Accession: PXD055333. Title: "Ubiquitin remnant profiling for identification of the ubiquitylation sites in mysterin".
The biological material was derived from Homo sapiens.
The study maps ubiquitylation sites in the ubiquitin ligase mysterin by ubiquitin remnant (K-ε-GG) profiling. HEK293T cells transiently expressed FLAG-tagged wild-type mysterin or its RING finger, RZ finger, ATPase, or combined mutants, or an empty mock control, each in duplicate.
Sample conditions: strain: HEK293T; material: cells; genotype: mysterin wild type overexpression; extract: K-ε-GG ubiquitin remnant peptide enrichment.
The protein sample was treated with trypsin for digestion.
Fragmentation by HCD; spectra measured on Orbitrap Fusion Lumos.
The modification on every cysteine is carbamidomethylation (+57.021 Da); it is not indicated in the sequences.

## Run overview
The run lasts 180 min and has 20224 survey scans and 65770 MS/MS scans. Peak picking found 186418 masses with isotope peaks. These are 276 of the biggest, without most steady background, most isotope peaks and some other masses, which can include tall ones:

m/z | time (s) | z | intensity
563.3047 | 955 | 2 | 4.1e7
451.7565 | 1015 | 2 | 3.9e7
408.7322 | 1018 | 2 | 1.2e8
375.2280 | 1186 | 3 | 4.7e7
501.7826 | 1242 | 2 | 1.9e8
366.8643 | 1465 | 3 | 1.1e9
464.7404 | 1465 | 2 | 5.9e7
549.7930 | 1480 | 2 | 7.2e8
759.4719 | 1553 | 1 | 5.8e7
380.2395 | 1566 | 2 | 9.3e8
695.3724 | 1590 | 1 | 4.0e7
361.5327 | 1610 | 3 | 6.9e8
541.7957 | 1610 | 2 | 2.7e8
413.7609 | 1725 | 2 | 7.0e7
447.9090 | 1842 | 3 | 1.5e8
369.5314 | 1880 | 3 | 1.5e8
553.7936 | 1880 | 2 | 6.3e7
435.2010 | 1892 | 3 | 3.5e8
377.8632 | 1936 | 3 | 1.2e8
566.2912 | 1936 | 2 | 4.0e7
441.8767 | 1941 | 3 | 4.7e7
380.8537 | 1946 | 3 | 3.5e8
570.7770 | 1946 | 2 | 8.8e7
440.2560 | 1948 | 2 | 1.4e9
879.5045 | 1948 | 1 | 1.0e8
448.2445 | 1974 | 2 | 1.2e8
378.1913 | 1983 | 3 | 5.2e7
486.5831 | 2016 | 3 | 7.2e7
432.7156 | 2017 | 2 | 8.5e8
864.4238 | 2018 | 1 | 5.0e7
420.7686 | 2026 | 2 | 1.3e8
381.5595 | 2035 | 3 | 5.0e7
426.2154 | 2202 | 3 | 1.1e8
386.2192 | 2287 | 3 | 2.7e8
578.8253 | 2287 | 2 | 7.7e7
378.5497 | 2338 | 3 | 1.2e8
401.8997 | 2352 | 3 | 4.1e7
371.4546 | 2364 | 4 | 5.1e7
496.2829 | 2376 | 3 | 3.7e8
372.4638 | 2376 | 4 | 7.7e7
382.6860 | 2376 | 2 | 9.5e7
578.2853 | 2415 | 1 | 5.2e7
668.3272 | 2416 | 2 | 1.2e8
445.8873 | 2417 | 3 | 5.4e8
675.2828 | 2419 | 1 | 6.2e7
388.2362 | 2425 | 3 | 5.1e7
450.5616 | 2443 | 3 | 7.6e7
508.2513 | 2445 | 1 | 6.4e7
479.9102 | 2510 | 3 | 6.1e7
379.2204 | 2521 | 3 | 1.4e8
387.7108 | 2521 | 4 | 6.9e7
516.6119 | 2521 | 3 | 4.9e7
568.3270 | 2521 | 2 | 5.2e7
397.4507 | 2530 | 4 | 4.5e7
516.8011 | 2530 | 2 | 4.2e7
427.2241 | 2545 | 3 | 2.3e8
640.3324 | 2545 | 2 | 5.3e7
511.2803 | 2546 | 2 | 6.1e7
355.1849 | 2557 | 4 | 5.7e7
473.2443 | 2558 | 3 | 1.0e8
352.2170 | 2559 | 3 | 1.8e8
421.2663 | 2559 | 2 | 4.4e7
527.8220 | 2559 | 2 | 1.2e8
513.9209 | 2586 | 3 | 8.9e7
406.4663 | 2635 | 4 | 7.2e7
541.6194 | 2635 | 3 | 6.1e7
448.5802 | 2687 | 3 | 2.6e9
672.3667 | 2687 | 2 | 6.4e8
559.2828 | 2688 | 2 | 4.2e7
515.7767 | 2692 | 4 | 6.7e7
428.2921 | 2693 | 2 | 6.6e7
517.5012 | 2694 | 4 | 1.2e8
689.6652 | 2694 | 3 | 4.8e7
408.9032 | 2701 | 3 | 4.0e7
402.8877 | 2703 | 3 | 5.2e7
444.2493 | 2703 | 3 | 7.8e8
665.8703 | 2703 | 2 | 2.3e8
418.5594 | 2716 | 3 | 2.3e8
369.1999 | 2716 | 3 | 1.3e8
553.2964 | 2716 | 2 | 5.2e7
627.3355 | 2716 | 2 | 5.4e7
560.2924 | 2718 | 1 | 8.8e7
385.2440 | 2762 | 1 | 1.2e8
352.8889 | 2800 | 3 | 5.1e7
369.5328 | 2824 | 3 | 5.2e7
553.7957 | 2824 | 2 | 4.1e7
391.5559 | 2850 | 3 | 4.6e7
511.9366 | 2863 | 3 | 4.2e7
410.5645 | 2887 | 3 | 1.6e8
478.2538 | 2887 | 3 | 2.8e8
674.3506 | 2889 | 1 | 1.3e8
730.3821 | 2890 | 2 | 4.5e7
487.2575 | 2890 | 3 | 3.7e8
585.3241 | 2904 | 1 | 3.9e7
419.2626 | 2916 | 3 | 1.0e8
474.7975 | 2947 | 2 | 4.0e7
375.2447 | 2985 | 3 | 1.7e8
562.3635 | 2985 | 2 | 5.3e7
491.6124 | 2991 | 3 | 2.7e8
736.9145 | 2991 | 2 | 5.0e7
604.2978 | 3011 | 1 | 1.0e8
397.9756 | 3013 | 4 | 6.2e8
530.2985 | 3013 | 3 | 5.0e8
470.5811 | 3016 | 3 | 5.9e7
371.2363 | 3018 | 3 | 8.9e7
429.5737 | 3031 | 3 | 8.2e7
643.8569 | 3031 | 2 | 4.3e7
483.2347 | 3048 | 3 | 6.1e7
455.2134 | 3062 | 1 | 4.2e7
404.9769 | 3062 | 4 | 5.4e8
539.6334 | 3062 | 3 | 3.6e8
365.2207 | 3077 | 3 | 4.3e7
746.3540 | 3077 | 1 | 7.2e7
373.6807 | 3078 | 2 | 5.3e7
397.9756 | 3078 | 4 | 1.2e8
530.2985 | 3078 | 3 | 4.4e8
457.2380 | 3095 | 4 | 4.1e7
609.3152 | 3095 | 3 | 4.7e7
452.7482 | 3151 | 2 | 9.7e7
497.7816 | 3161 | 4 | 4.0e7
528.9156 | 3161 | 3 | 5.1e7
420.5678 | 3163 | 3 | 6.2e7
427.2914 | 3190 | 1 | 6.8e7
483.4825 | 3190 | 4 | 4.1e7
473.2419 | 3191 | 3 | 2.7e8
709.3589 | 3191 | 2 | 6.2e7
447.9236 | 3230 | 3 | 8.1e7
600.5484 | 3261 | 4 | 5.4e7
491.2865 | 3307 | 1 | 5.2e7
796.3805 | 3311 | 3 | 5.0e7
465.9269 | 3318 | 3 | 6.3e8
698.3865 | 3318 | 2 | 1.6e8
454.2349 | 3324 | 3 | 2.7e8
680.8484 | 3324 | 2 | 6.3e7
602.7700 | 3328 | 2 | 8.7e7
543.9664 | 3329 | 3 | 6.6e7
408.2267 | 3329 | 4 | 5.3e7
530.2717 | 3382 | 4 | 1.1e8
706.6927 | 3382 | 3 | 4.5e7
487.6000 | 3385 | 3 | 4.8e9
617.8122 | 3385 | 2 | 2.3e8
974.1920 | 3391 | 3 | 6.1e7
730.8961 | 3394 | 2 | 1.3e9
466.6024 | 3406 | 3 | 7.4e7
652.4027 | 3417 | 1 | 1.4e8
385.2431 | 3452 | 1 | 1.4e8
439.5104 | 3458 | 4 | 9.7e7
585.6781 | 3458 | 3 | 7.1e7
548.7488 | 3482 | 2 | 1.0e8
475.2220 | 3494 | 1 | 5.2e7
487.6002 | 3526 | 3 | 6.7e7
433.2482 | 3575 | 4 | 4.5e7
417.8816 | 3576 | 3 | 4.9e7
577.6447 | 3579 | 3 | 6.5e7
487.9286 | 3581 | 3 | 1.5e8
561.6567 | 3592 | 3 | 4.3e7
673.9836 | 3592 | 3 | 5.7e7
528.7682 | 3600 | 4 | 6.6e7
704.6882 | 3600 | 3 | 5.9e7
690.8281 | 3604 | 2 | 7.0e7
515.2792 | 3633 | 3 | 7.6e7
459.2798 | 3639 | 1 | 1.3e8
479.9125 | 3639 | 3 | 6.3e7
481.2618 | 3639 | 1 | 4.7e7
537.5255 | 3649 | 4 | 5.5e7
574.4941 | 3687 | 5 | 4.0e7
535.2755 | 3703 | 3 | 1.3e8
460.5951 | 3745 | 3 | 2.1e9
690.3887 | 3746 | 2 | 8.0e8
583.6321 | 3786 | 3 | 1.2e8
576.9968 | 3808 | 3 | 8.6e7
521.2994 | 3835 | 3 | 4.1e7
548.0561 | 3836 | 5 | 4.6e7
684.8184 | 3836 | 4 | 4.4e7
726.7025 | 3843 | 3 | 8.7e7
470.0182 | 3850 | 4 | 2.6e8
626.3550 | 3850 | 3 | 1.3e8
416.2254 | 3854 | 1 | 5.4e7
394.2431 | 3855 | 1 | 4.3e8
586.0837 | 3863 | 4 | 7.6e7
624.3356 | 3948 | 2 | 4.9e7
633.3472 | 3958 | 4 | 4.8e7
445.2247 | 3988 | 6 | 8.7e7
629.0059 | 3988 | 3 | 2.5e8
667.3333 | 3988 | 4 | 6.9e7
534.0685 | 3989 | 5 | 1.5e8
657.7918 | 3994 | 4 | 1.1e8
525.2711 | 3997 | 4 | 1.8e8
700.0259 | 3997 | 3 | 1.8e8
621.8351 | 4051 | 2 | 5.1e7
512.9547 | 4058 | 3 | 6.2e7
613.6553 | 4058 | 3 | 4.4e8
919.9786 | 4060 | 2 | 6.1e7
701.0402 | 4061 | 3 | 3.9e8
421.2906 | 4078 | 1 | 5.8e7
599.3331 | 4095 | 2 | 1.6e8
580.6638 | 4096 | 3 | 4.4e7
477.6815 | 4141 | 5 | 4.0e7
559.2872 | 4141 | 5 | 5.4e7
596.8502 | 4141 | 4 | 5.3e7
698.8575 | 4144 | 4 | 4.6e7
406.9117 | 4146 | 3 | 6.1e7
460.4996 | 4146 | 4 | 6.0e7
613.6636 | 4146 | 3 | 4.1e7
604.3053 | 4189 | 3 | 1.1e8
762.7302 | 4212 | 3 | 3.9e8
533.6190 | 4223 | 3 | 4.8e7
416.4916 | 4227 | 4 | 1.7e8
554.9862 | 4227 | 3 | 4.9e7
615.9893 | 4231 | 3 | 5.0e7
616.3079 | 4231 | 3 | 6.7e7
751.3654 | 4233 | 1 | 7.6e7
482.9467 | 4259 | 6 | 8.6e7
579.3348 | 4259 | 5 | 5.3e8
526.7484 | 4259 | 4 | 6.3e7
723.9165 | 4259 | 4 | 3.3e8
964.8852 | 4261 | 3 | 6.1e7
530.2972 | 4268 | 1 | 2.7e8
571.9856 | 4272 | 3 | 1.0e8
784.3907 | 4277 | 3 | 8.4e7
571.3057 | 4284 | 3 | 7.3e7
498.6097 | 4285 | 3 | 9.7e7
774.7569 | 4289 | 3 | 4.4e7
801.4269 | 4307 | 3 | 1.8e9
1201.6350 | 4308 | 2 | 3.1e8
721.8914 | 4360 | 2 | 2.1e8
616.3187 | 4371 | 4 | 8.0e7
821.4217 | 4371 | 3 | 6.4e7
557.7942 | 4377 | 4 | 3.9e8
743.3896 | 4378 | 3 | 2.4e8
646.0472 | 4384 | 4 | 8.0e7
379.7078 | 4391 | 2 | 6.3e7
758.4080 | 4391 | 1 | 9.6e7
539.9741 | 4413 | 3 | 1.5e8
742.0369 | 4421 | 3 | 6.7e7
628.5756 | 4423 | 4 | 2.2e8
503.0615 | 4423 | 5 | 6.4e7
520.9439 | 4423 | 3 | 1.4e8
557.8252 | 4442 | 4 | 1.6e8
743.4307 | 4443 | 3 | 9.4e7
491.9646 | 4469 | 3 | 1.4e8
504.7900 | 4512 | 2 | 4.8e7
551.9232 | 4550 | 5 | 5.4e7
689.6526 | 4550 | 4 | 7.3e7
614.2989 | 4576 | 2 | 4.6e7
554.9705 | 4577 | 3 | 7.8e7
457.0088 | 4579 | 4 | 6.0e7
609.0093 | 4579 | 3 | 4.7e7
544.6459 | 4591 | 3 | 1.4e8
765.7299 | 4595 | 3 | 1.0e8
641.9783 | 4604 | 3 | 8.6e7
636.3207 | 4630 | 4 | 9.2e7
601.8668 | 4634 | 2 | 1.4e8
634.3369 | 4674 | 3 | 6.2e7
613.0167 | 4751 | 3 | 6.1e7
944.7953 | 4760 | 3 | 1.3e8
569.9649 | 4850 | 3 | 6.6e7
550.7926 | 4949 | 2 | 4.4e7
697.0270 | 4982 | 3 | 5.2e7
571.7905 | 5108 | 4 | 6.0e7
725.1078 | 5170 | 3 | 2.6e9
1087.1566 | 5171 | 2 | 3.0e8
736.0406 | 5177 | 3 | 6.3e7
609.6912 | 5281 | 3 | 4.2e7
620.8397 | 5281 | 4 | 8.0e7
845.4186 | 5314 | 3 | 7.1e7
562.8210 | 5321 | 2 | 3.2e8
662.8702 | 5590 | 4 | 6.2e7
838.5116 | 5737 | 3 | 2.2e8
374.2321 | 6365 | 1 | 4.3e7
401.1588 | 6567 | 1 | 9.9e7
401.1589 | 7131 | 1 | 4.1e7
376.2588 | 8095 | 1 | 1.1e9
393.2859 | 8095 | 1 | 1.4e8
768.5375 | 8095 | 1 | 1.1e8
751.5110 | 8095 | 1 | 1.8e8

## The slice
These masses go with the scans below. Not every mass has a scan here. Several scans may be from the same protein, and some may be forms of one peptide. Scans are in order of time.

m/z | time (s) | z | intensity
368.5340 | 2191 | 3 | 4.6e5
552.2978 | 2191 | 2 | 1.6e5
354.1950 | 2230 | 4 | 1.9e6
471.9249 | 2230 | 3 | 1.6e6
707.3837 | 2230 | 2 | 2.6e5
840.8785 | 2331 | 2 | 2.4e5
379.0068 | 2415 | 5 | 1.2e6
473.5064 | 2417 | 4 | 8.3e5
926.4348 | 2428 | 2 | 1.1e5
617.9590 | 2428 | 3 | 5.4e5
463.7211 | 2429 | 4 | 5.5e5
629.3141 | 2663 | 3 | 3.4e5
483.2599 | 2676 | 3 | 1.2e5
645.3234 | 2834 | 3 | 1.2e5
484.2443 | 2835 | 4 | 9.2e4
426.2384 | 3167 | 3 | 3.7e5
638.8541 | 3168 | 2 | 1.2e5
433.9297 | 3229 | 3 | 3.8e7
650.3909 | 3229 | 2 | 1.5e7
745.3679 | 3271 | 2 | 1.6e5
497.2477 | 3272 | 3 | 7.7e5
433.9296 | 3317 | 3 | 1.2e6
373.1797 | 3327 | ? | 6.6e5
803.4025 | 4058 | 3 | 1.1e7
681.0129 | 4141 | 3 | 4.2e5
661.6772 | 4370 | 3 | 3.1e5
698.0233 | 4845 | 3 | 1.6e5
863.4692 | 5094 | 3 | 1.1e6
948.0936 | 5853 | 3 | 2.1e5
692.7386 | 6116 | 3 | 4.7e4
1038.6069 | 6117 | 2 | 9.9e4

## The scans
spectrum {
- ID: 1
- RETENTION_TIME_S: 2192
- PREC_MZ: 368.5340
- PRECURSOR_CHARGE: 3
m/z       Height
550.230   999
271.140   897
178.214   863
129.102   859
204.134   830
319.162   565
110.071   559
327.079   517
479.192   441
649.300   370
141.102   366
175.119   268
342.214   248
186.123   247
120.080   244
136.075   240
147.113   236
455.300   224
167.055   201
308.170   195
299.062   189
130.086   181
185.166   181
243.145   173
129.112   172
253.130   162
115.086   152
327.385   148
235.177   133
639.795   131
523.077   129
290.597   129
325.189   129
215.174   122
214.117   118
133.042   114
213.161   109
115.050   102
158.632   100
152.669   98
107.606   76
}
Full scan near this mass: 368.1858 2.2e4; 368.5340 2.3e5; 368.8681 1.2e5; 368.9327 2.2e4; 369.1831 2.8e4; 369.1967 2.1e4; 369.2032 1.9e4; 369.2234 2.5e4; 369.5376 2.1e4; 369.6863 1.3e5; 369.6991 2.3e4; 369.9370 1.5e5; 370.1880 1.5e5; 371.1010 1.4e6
Peak annotations: 129.102 is y_1-H2O; 130.086 is y_1-NH3; 133.042 is C(cam) immonium; 147.113 is y_1; 186.123 is y_2-H2O; 204.134 is y_2; 319.162 is y_3; 325.189 is b_2-NH3; 342.214 is b_2; 455.300 is b_3; 479.192 is y_4; 550.230 is y_5; 649.300 is y_6
Ranked matches:
- VK(gg)IVACDGK (confidence 99%)
Protein: Transcription initiation factor IIA subunit 2 (GTF2A2, P52657)

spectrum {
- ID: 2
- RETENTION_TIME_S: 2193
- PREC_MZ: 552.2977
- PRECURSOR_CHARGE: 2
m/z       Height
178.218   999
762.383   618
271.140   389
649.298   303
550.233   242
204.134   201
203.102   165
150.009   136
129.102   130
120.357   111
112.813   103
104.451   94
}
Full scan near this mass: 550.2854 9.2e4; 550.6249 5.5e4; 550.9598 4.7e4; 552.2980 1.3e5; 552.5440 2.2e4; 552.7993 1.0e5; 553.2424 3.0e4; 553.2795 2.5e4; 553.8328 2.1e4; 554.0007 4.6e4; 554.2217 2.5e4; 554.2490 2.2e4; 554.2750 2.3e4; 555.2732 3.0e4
Same neutral mass as scan 1, at another charge and at about the same time. The peaks in common include that scan's y_2, y_5 and y_6.
Peak annotations: 129.102 is y_1-H2O; 204.134 is y_2; 550.233 is y_5; 649.298 is y_6; 762.383 is y_7
Ranked matches:
- VK(gg)IVACDGK (confidence 99%)
Protein: Transcription initiation factor IIA subunit 2 (GTF2A2, P52657)

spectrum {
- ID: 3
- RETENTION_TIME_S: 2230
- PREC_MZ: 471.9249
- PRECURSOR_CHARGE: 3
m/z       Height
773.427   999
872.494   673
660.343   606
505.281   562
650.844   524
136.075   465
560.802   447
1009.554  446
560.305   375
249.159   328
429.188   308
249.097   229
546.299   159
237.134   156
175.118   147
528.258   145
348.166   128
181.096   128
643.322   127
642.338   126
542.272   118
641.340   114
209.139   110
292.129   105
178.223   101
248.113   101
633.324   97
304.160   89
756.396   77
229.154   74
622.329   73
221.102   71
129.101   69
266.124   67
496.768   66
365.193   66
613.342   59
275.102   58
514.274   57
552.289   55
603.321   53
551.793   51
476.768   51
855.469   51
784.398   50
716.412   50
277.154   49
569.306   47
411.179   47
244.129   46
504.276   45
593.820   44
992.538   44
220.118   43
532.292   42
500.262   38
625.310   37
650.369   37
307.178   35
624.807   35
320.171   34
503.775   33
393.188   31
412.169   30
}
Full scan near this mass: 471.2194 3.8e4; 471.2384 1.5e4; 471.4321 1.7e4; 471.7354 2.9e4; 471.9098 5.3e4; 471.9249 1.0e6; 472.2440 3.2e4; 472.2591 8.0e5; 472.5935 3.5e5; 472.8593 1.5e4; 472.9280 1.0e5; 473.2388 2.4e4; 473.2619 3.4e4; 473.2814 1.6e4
Peak annotations: 136.075 is Y immonium; 175.118 is y_1; 209.139 is internal HV-CO; 237.134 is internal HV; 249.159 is a_2; 266.124 is internal QH; 277.154 is b_2; 292.129 is internal YQ; 304.160 is y_2; 365.193 is internal QHV; 429.188 is internal YQH; 496.768 is y_7-NH3++; 505.281 is y_7++; 514.274 is a_4; 528.258 is internal YQHV; 542.272 is b_4; 546.299 is y_3; 560.305 is y_8-H2O++; 560.802 is y_8-NH3++; 569.306 is y_8++; 613.342 is a_5; 641.340 is b_5; 642.338 is y_4-H2O; 643.322 is y_4-NH3; 650.844 is y_9++; 660.343 is y_4; 756.396 is y_5-NH3; 773.427 is y_5; 855.469 is y_6-NH3; 872.494 is y_6; 1009.554 is y_7
Ranked matches:
- IYQHVINK(gg)ER (confidence 99%)
Protein: CTP synthase 2 (CTPS2, Q9NRF8)

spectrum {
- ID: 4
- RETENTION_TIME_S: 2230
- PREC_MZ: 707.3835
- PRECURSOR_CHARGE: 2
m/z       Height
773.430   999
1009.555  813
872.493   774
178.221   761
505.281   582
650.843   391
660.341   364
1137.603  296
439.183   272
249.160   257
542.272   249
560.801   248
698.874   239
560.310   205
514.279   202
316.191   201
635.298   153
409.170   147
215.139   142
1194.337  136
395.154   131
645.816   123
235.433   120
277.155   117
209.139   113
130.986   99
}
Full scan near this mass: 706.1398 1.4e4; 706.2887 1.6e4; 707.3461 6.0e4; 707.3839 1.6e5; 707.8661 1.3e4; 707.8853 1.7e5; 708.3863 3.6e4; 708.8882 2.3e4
Same neutral mass as scan 3, at another charge and at about the same time. The peaks in common include that scan's b_2, b_4, y_4, y_5, y_6, y_7, y_7++ and y_9++.
Peak annotations: 249.160 is a_2; 277.155 is b_2; 505.281 is y_7++; 514.279 is a_4; 542.272 is b_4; 560.310 is y_8-H2O++; 560.801 is y_8-NH3++; 650.843 is y_9++; 660.341 is y_4; 698.874 is parent-NH3++; 773.430 is y_5; 872.493 is y_6; 1009.555 is y_7; 1137.603 is y_8
Ranked matches:
- IYQHVINK(gg)ER (confidence 99%)
Protein: CTP synthase 2 (CTPS2, Q9NRF8)

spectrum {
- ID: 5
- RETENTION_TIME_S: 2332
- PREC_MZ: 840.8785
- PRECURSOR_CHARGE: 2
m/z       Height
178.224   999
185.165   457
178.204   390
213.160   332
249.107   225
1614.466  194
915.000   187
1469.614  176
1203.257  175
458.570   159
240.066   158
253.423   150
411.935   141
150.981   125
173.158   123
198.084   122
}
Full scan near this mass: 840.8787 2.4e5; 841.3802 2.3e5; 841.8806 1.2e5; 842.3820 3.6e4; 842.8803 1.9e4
Peak annotations: 185.165 is a_2; 213.160 is b_2; 249.107 is y_2
Ranked matches:
- IVACDGK(gg)NTGSNTTE (confidence 60%)
- another sequence or form (confidence 40%)
Protein: Transcription initiation factor IIA subunit 2 (GTF2A2, P52657), if the peptide is right

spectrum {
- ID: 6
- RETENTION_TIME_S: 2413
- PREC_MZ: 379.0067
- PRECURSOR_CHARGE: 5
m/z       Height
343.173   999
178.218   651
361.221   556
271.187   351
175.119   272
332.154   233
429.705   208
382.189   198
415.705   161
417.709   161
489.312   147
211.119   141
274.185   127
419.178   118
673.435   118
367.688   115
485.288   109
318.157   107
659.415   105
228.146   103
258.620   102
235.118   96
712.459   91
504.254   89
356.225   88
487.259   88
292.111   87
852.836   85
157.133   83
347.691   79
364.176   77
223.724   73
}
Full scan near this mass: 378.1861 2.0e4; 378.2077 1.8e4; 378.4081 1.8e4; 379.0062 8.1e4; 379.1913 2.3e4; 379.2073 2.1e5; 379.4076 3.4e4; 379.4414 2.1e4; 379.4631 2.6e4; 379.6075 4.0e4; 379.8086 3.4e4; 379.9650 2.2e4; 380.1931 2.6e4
Peak annotations: 175.119 is y_1; 211.119 is b_2-NH3; 228.146 is b_2; 274.185 is y_2; 343.173 is b_3; 361.221 is y_3; 419.178 is internal HSGH; 429.705 is b_8++
Ranked matches:
- ARDPHSGHFVALK(gg)SVR (confidence 90%)
Protein: Cyclin-dependent kinase 4 (CDK4, P11802)

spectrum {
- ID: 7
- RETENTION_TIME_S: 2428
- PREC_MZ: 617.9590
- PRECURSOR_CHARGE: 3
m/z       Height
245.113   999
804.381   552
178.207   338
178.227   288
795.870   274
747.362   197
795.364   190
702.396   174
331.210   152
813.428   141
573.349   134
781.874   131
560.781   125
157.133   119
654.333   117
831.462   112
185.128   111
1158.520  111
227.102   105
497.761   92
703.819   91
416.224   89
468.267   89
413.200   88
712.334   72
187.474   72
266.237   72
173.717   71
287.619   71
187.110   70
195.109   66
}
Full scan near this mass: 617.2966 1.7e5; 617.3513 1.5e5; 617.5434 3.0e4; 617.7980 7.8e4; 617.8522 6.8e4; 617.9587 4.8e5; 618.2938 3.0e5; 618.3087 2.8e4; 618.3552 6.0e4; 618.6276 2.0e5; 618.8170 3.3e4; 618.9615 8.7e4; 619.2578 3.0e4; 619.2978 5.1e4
Peak annotations: 157.133 is a_2; 185.128 is b_2; 227.102 is y_2-H2O; 245.113 is y_2; 654.333 is b_10++; 747.362 is b_12++; 795.870 is b_13-NH3++; 804.381 is b_13++; 813.428 is b_7
Ranked matches:
- ALQHSYLHK(gg)DEGNPE (confidence 90%)
Protein: Cyclin-dependent kinase 4 (CDK4, P11802)

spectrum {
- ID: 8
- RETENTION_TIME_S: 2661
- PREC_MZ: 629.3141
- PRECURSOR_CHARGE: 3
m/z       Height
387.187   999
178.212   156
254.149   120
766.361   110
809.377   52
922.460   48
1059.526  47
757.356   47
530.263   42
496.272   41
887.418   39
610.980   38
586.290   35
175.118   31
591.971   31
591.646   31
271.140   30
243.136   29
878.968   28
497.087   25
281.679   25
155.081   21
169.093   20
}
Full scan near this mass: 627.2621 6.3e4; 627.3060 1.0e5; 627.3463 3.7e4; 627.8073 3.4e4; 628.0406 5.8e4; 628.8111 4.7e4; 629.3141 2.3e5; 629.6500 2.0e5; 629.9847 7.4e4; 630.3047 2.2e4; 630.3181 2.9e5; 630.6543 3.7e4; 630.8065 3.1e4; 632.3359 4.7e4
Peak annotations: none made
Ranked matches: no reliable match

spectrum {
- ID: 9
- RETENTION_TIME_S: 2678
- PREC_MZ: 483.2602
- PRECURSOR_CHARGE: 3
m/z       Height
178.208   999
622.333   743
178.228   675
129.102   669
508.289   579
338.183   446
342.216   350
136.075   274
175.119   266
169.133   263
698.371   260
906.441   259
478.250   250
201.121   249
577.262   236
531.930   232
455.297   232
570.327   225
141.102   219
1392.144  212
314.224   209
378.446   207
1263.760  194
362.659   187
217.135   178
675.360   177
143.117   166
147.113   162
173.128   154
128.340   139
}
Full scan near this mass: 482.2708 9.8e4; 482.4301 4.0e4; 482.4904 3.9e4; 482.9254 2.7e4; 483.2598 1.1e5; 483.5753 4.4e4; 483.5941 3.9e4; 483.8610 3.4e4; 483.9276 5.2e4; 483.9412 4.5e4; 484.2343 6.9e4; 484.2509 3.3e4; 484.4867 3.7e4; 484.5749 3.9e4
Peak annotations: 136.075 is Y immonium; 175.119 is y_1; 314.224 is a_2; 338.183 is y_2; 342.216 is b_2; 455.297 is b_3; 508.289 is y_4; 570.327 is b_4; 622.333 is y_5
Ranked matches:
- K(gg)VIDQQNGLYR (confidence 99%)
Protein: Replication protein A 70 kDa DNA-binding subunit (RPA1, P27694)

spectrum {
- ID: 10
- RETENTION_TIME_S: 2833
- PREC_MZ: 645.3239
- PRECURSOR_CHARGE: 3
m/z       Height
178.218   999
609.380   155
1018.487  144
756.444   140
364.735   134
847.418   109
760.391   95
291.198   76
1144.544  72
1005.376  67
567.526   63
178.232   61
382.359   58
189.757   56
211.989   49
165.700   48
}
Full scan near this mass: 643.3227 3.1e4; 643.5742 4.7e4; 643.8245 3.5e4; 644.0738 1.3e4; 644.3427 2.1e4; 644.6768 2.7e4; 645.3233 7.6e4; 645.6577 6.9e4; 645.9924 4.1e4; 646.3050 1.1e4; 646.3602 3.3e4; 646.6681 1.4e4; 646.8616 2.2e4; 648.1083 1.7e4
Peak annotations: 609.380 is b_4; 756.444 is b_5; 760.391 is y_7; 847.418 is y_8; 1018.487 is y_10
Ranked matches:
- RK(gg)PLFCGNSEADQLGK (confidence 90%)
Protein: Cyclin-dependent kinase 4 (CDK4, P11802)

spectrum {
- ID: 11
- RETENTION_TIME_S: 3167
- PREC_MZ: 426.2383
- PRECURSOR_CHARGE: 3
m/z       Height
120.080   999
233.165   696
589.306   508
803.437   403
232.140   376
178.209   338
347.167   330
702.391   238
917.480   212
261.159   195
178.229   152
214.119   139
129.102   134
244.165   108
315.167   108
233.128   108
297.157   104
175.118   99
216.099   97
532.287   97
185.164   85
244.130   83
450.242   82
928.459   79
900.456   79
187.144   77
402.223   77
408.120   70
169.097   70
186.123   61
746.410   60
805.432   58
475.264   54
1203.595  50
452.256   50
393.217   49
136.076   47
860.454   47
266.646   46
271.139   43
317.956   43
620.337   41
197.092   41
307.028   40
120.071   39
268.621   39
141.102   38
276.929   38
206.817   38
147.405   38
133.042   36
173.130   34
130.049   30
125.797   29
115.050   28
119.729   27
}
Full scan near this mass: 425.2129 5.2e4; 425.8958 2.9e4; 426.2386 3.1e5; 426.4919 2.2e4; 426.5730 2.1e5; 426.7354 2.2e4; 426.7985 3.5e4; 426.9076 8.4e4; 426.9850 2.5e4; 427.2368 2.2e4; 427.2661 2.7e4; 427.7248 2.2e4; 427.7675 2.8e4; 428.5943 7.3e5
Peak annotations: 120.080 is F immonium; 175.118 is y_1; 186.123 is internal VN-CO; 214.119 is internal VN; 216.099 is internal NT; 232.140 is y_2; 233.165 is a_2; 261.159 is b_2; 297.157 is internal VNT-H2O; 315.167 is internal VNT; 347.167 is y_3; 393.217 is y_6-H2O++; 402.223 is y_6++; 450.242 is y_7-H2O++; 589.306 is y_4; 702.391 is y_5; 803.437 is y_6; 900.456 is y_7-NH3; 917.480 is y_7
Ranked matches:
- FIVNTLK(gg)DGR (confidence 99%)
Protein: Replication protein A 70 kDa DNA-binding subunit (RPA1, P27694)

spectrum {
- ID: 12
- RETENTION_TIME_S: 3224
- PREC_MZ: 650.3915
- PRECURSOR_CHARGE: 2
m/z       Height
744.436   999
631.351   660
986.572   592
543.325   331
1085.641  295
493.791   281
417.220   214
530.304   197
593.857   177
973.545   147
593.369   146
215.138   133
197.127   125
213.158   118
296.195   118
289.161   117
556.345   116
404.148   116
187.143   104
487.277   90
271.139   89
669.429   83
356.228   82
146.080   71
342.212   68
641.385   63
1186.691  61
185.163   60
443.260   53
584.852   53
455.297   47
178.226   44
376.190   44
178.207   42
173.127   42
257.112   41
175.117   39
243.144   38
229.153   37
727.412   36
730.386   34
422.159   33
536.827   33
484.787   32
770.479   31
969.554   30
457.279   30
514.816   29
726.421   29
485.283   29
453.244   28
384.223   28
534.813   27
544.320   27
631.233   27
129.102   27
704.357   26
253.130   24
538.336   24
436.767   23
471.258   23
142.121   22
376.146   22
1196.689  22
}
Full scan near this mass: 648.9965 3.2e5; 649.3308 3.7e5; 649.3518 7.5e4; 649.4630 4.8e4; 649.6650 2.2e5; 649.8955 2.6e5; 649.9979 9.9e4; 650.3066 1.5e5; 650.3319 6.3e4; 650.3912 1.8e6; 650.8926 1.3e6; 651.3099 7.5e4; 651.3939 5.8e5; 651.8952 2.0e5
Peak annotations: 175.117 is y_1; 187.143 is a_2; 197.127 is b_2-H2O; 215.138 is b_2; 289.161 is y_2; 296.195 is b_3-H2O; 342.212 is internal VK(gg); 356.228 is internal K(gg)L; 417.220 is y_3; 443.260 is internal TVK(gg); 455.297 is internal VK(gg)L; 457.279 is internal K(gg)LT; 484.787 is y_7-H2O++; 493.791 is y_7++; 530.304 is y_4; 534.813 is y_8-NH3++; 538.336 is b_4-H2O; 543.325 is y_8++; 556.345 is b_4; 631.351 is y_5; 641.385 is parent-H2O++; 669.429 is b_5; 726.421 is y_6-H2O; 727.412 is y_6-NH3; 744.436 is y_6; 770.479 is b_6; 969.554 is y_7-NH3; 986.572 is y_7; 1085.641 is y_8; 1186.691 is y_9
Ranked matches:
- ITVK(gg)LTIQNR (confidence 99%)
Protein: Large ribosomal subunit protein uL11 (RPL12, P30050)

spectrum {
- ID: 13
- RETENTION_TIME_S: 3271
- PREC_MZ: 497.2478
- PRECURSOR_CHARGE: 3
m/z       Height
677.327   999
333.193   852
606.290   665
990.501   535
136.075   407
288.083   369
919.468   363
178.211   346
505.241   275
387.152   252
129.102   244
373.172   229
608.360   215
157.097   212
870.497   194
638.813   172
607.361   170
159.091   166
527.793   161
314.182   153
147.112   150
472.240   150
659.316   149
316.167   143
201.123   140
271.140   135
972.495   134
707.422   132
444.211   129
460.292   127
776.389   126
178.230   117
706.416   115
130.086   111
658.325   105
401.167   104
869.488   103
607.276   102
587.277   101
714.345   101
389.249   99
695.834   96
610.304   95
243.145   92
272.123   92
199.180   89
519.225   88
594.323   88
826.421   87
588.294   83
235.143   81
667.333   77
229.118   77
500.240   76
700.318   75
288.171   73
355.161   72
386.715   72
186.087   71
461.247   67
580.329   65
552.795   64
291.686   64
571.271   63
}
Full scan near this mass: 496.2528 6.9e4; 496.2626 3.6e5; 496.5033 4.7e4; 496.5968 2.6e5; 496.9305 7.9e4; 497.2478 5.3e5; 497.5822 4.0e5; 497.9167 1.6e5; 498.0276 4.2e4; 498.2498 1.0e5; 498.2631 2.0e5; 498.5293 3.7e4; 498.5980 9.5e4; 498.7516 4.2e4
Peak annotations: 129.102 is a_2; 130.086 is y_1-NH3; 147.112 is y_1; 157.097 is b_2; 159.091 is W immonium; 201.123 is internal DI-CO; 229.118 is internal DI; 272.123 is b_3; 288.083 is internal GDD; 314.182 is internal AK(gg); 316.167 is y_2-NH3; 333.193 is y_2; 387.152 is b_4; 401.167 is internal GDDI; 472.240 is a_5; 500.240 is b_5; 505.241 is y_4; 571.271 is b_6; 606.290 is y_5; 658.325 is y_11-H2O++; 659.316 is y_6-H2O; 667.333 is y_11++; 677.327 is y_6; 695.834 is y_12++; 919.468 is y_7; 972.495 is y_8-H2O; 990.501 is y_8
Ranked matches:
- VGDDIAK(gg)ATGDWK (confidence 99%)
Protein: Large ribosomal subunit protein uL11 (RPL12, P30050)

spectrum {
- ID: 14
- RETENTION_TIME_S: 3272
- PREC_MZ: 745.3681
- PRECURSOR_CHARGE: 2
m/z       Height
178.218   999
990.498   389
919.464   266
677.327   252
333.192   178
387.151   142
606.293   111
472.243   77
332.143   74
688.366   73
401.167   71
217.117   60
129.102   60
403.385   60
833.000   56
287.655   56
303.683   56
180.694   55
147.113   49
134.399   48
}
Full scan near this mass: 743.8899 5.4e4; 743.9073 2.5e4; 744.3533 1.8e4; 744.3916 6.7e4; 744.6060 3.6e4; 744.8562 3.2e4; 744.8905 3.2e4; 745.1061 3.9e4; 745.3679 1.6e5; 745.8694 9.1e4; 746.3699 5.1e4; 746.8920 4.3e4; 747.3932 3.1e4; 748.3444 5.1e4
Same neutral mass as scan 13, at another charge and at about the same time. Recurring here: that scan's b_4, y_1, y_2, y_5, y_6, y_7 and y_8.
Peak annotations: 129.102 is a_2; 147.113 is y_1; 333.192 is y_2; 387.151 is b_4; 401.167 is internal GDDI; 606.293 is y_5; 677.327 is y_6; 919.464 is y_7; 990.498 is y_8
Ranked matches:
- VGDDIAK(gg)ATGDWK (confidence 99%)
Protein: Large ribosomal subunit protein uL11 (RPL12, P30050)

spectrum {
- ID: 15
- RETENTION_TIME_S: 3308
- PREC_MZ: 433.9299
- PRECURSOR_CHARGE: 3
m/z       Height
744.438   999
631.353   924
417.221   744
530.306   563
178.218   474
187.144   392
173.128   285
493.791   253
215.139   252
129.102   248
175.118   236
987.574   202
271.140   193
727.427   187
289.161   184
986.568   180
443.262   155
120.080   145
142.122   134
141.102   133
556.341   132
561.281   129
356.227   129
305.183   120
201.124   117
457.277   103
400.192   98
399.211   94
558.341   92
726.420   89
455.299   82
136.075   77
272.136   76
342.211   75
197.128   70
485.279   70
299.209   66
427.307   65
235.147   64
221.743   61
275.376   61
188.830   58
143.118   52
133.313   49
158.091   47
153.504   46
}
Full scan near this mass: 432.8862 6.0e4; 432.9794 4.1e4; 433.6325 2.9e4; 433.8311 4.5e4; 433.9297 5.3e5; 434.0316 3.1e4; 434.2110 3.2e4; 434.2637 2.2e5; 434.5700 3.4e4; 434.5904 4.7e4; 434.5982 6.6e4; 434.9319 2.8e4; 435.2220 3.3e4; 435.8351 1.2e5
Same neutral mass as scan 12, in a different charge state. Recurring here: that scan's y_1, y_2, y_3, y_4, y_5, y_6, y_7 and y_7++.
Peak annotations: 158.091 is y_1-NH3; 173.128 is internal TV-CO; 175.118 is y_1; 187.144 is a_2; 197.128 is b_2-H2O; 201.124 is internal TV; 215.139 is b_2; 272.136 is y_2-NH3; 289.161 is y_2; 342.211 is internal VK(gg); 356.227 is internal K(gg)L; 399.211 is y_3-H2O; 400.192 is y_3-NH3; 417.221 is y_3; 443.262 is internal TVK(gg); 455.299 is internal VK(gg)L; 457.277 is internal K(gg)LT; 485.279 is y_7-NH3++; 493.791 is y_7++; 530.306 is y_4; 556.341 is b_4; 631.353 is y_5; 726.420 is y_6-H2O; 744.438 is y_6; 986.568 is y_7; 987.574 is y_7 iso1
Ranked matches:
- ITVK(gg)LTIQNR (confidence 99%)
Protein: Large ribosomal subunit protein uL11 (RPL12, P30050)

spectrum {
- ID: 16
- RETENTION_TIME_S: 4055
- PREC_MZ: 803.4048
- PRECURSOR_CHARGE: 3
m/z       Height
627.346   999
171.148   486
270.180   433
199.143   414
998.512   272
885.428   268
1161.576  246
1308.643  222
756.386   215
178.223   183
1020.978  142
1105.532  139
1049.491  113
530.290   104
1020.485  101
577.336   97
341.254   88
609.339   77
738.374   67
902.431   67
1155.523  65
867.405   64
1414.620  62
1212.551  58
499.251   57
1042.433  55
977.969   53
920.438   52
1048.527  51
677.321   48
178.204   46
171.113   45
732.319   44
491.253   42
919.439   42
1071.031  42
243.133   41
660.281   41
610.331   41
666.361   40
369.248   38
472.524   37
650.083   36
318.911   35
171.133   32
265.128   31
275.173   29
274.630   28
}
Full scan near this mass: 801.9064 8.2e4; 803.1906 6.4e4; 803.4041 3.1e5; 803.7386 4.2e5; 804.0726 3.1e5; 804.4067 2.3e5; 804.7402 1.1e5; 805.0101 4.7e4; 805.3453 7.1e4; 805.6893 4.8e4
Peak annotations: 171.113 is internal VA; 171.148 is a_2; 199.143 is b_2; 243.133 is internal LE; 270.180 is b_3; 275.173 is y_2; 341.254 is a_4; 369.248 is b_4; 530.290 is y_5; 609.339 is y_6-H2O; 627.346 is y_6; 666.361 is internal K(gg)FYL; 738.374 is y_7-H2O; 756.386 is y_7; 885.428 is y_8; 998.512 is y_9; 1020.485 is y_17++; 1105.532 is y_19++; 1161.576 is y_10; 1308.643 is y_11
Ranked matches:
- VVAVSDGETK(gg)FYLEEPPGTQK (confidence 99%)
Protein: 5'-3' exoribonuclease 1 (XRN1, Q8IZH2)

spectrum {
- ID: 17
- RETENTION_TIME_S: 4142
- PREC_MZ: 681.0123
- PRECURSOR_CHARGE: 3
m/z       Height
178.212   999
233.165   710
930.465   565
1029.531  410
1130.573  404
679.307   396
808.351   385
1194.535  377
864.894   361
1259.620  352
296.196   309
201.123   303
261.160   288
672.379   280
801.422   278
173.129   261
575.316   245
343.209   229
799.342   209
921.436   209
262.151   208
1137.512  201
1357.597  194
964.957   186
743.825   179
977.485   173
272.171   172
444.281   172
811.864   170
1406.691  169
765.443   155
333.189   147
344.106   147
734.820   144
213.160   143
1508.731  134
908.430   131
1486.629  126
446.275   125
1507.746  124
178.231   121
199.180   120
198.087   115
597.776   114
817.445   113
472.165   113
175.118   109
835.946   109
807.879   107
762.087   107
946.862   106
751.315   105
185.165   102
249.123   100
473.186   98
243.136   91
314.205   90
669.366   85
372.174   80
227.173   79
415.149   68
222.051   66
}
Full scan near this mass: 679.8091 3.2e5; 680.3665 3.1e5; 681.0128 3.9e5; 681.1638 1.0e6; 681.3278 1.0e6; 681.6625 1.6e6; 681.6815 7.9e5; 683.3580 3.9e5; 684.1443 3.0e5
Peak annotations: 175.118 is y_1; 233.165 is a_2; 261.160 is b_2; 272.171 is y_2; 343.209 is y_3; 672.379 is y_5; 801.422 is y_6; 930.465 is y_7; 1029.531 is y_8; 1130.573 is y_9; 1259.620 is y_10; 1406.691 is y_11; 1507.746 is y_12
Ranked matches:
- LFSSVTFETVEESK(gg)APR (confidence 99%)
Protein: Exportin-5 (XPO5, Q9HAV4)

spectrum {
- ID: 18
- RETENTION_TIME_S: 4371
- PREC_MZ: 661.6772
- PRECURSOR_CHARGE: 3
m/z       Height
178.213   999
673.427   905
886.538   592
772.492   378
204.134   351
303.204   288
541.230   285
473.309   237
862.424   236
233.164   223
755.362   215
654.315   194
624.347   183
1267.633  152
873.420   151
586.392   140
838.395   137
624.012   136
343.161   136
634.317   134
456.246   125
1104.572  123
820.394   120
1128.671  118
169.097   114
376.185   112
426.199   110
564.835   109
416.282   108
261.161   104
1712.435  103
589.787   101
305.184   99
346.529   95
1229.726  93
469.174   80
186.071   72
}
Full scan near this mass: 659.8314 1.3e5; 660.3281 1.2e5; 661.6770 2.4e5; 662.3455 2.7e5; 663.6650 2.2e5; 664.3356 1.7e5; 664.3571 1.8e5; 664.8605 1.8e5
Peak annotations: 204.134 is y_2; 233.164 is a_2; 261.161 is b_2; 305.184 is y_3; 376.185 is b_3; 634.317 is y_10++; 862.424 is y_8; 1104.572 is y_9; 1267.633 is y_10
Ranked matches:
- FLDINLYK(gg)DNNITTGK (confidence 90%)
Protein: CTP synthase 2 (CTPS2, Q9NRF8)

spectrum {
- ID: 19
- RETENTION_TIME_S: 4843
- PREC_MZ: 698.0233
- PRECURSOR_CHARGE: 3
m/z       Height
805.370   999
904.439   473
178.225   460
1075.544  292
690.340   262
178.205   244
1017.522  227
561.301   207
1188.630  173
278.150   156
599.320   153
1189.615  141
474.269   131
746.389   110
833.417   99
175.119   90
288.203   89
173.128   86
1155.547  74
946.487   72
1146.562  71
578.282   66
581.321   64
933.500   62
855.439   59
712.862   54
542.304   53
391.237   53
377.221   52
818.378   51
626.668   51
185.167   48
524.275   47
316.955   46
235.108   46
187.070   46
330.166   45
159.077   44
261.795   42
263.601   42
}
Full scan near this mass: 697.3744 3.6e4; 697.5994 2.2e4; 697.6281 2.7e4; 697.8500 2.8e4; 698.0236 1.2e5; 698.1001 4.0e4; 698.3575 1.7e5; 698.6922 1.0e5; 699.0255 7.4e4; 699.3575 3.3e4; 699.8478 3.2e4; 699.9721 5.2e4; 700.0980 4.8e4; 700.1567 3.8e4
Peak annotations: 159.077 is a_2; 175.119 is y_1; 187.070 is b_2; 235.108 is b_4-NH3++; 288.203 is y_2; 330.166 is internal SLE; 474.269 is y_4; 561.301 is y_5; 599.320 is b_5; 690.340 is y_6; 746.389 is b_6; 805.370 is y_7; 833.417 is b_7; 904.439 is y_8; 1017.522 is y_9; 1075.544 is b_9; 1146.562 is y_10; 1188.630 is b_10
Ranked matches:
- GEGK(gg)LFSLELVDESGEIR (confidence 99%)
Protein: Replication protein A 70 kDa DNA-binding subunit (RPA1, P27694)

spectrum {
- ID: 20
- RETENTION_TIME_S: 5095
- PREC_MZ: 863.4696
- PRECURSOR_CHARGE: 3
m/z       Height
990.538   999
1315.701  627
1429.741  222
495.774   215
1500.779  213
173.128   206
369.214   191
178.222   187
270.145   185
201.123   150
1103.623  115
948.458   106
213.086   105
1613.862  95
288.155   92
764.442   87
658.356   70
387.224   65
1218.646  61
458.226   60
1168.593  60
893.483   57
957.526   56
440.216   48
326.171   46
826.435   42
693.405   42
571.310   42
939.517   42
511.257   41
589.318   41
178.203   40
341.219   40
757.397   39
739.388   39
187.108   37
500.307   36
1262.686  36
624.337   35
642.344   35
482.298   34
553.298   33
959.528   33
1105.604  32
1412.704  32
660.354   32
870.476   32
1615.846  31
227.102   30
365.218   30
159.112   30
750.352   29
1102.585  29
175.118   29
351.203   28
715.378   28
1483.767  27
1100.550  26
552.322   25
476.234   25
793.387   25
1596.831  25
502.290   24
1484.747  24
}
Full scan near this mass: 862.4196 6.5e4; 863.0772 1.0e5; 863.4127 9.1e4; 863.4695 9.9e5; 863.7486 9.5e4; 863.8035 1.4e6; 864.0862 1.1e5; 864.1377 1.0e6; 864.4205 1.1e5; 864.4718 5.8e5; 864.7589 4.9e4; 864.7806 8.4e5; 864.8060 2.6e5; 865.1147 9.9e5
Peak annotations: 159.112 is internal SV-CO; 173.128 is a_2; 175.118 is y_1; 187.108 is internal SV; 201.123 is b_2; 213.086 is internal PD; 227.102 is internal PE; 270.145 is b_3-H2O; 288.155 is b_3; 326.171 is internal PDI; 369.214 is b_4-H2O; 387.224 is b_4; 440.216 is internal NPDI; 482.298 is b_5-H2O; 495.774 is y_7++; 500.307 is b_5; 658.356 is y_10++; 693.405 is y_4; 715.378 is y_11++; 764.442 is y_5; 893.483 is y_6; 957.526 is b_10-H2O; 990.538 is y_7; 1103.623 is y_8; 1218.646 is y_9; 1315.701 is y_10; 1412.704 is y_11-NH3; 1429.741 is y_11; 1483.767 is y_12-NH3; 1500.779 is y_12; 1596.831 is y_13-NH3; 1613.862 is y_13
Ranked matches:
- SLSVLSSSTIIANPDIPEAYK(gg)LR (confidence 99%)
Protein: Replication protein A 70 kDa DNA-binding subunit (RPA1, P27694)

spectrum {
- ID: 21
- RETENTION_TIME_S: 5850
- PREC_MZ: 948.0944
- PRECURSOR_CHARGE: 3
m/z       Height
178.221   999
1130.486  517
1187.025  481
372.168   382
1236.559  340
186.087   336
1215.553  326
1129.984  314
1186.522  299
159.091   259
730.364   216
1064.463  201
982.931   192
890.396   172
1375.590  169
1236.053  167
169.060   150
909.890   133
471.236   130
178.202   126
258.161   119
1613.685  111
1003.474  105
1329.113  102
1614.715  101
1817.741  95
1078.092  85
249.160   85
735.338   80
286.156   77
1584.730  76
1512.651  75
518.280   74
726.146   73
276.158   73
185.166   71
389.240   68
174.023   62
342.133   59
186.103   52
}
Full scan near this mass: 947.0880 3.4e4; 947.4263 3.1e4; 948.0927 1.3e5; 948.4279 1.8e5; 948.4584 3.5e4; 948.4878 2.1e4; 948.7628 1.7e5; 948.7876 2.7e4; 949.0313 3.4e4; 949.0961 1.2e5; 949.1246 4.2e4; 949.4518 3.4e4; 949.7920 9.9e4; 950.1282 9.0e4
Peak annotations: 159.091 is W immonium; 169.060 is b_2-NH3; 186.087 is b_2; 258.161 is internal WV-CO; 276.158 is y_2; 286.156 is internal WV; 342.133 is internal PDE; 372.168 is b_3; 389.240 is y_3; 471.236 is b_4; 518.280 is y_4; 730.364 is y_6; 890.396 is y_7; 982.931 is y_16++; 1003.474 is y_8; 1064.463 is y_17++; 1129.984 is y_18++; 1130.486 is y_18++ iso1; 1186.522 is y_19++; 1187.025 is y_19++ iso1; 1215.553 is y_10; 1236.053 is y_20++; 1236.559 is y_20++ iso1; 1329.113 is y_21++; 1375.590 is y_11; 1512.651 is y_12; 1613.685 is y_13
Ranked matches:
- GQWVLMYFGFTHCPDICPDELEK (confidence 99%)
Protein: Protein SCO2 homolog, mitochondrial (SCO2, O43819)

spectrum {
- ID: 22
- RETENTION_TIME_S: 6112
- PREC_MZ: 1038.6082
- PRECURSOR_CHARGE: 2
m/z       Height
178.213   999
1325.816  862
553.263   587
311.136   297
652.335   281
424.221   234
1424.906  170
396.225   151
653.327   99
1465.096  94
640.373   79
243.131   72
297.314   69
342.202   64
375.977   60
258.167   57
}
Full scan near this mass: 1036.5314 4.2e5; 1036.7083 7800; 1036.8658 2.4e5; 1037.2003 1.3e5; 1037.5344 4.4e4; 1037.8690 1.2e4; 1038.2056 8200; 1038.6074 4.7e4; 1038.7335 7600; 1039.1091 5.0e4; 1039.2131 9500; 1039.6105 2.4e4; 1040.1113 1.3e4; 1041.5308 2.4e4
Peak annotations: 311.136 is b_3; 342.202 is internal IEV; 396.225 is a_4; 424.221 is b_4; 553.263 is b_5; 652.335 is b_6; 1325.816 is y_12; 1424.906 is y_13
Ranked matches:
- (pyro)-QAQIEVVPSASALIIK(gg)ALK (confidence 75%)
- (pyro)-QAQIEVVPSASALIIKALK(gg) (confidence 15%)
Protein: Large ribosomal subunit protein uL11 (RPL12, P30050)

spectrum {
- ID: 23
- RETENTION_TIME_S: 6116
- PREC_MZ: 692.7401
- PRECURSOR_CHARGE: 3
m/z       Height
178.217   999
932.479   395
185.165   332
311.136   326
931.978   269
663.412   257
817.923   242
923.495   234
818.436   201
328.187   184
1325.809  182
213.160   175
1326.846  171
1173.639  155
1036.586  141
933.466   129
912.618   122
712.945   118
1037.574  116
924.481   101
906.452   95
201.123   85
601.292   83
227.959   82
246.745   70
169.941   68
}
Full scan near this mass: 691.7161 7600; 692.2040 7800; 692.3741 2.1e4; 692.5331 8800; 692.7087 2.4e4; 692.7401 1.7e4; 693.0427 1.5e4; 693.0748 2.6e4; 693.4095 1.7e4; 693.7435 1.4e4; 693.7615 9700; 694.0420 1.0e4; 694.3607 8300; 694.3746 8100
Peak annotations: 311.136 is b_3; 663.412 is y_12++; 712.945 is y_13++; 912.618 is y_7; 1325.809 is y_12
Ranked matches:
- (pyro)-QAQIEVVPSASALIIKALK(gg) (confidence 35%)
- (pyro)-QAQIEVVPSASALIIK(gg)ALK (confidence 20%)
- another sequence or form (confidence 45%)
Protein: Large ribosomal subunit protein uL11 (RPL12, P30050), if the peptide is right

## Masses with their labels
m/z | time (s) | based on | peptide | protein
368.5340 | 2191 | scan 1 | VK(gg)IVACDGK | GTF2A2
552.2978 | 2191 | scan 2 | VK(gg)IVACDGK | GTF2A2
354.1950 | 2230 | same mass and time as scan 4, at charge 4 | IYQHVINK(gg)ER | CTPS2
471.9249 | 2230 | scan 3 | IYQHVINK(gg)ER | CTPS2
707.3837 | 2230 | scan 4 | IYQHVINK(gg)ER | CTPS2
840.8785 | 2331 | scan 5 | IVACDGK(gg)NTGSNTTE (uncertain) | GTF2A2, if the peptide is right
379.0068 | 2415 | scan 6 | ARDPHSGHFVALK(gg)SVR | CDK4
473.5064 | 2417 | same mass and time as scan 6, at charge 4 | ARDPHSGHFVALK(gg)SVR | CDK4
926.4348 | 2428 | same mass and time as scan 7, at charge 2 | ALQHSYLHK(gg)DEGNPE | CDK4
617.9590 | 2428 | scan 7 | ALQHSYLHK(gg)DEGNPE | CDK4
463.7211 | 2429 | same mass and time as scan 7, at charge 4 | ALQHSYLHK(gg)DEGNPE | CDK4
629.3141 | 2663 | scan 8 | unknown | -
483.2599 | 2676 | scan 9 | K(gg)VIDQQNGLYR | RPA1
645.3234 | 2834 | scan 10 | RK(gg)PLFCGNSEADQLGK | CDK4
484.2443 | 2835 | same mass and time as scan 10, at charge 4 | RK(gg)PLFCGNSEADQLGK | CDK4
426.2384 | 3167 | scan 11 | FIVNTLK(gg)DGR | RPA1
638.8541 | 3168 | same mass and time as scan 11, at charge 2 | FIVNTLK(gg)DGR | RPA1
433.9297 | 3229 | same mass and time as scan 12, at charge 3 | ITVK(gg)LTIQNR | RPL12
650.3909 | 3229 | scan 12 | ITVK(gg)LTIQNR | RPL12
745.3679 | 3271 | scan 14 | VGDDIAK(gg)ATGDWK | RPL12
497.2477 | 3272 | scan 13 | VGDDIAK(gg)ATGDWK | RPL12
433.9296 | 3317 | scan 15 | ITVK(gg)LTIQNR | RPL12
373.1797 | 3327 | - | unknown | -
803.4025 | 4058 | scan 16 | VVAVSDGETK(gg)FYLEEPPGTQK | XRN1
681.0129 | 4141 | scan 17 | LFSSVTFETVEESK(gg)APR | XPO5
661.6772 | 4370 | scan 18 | FLDINLYK(gg)DNNITTGK | CTPS2
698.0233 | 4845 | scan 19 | GEGK(gg)LFSLELVDESGEIR | RPA1
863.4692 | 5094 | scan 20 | SLSVLSSSTIIANPDIPEAYK(gg)LR | RPA1
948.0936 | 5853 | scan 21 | GQWVLMYFGFTHCPDICPDELEK | SCO2
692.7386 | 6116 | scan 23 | (pyro)-QAQIEVVPSASALIIKALK(gg) (only a guess) | RPL12, if the peptide is right
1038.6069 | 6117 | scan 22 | (pyro)-QAQIEVVPSASALIIK(gg)ALK (site uncertain) | RPL12

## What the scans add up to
- Scans 3, 4 and 18: 2 peptides of CTP synthase 2 (CTPS2, Q9NRF8). These scans cover residues 77-102 of its 586 residues.
- Scans 6, 7 and 10: 3 peptides of Cyclin-dependent kinase 4 (CDK4, P11802). These scans cover residues 23-38, 210-225 and 289-303 of its 303 residues.
- Scans 9, 11, 19 and 20: 4 peptides of Replication protein A 70 kDa DNA-binding subunit (RPA1, P27694). These scans cover residues 82-91, 217-234, 390-412 and 489-499 of its 616 residues.
- Scans 12, 13, 14, 15 and 22: 3 peptides of Large ribosomal subunit protein uL11 (RPL12, P30050). These scans cover residues 42-54 and 58-86 of its 165 residues. Scan 23 may belong here too.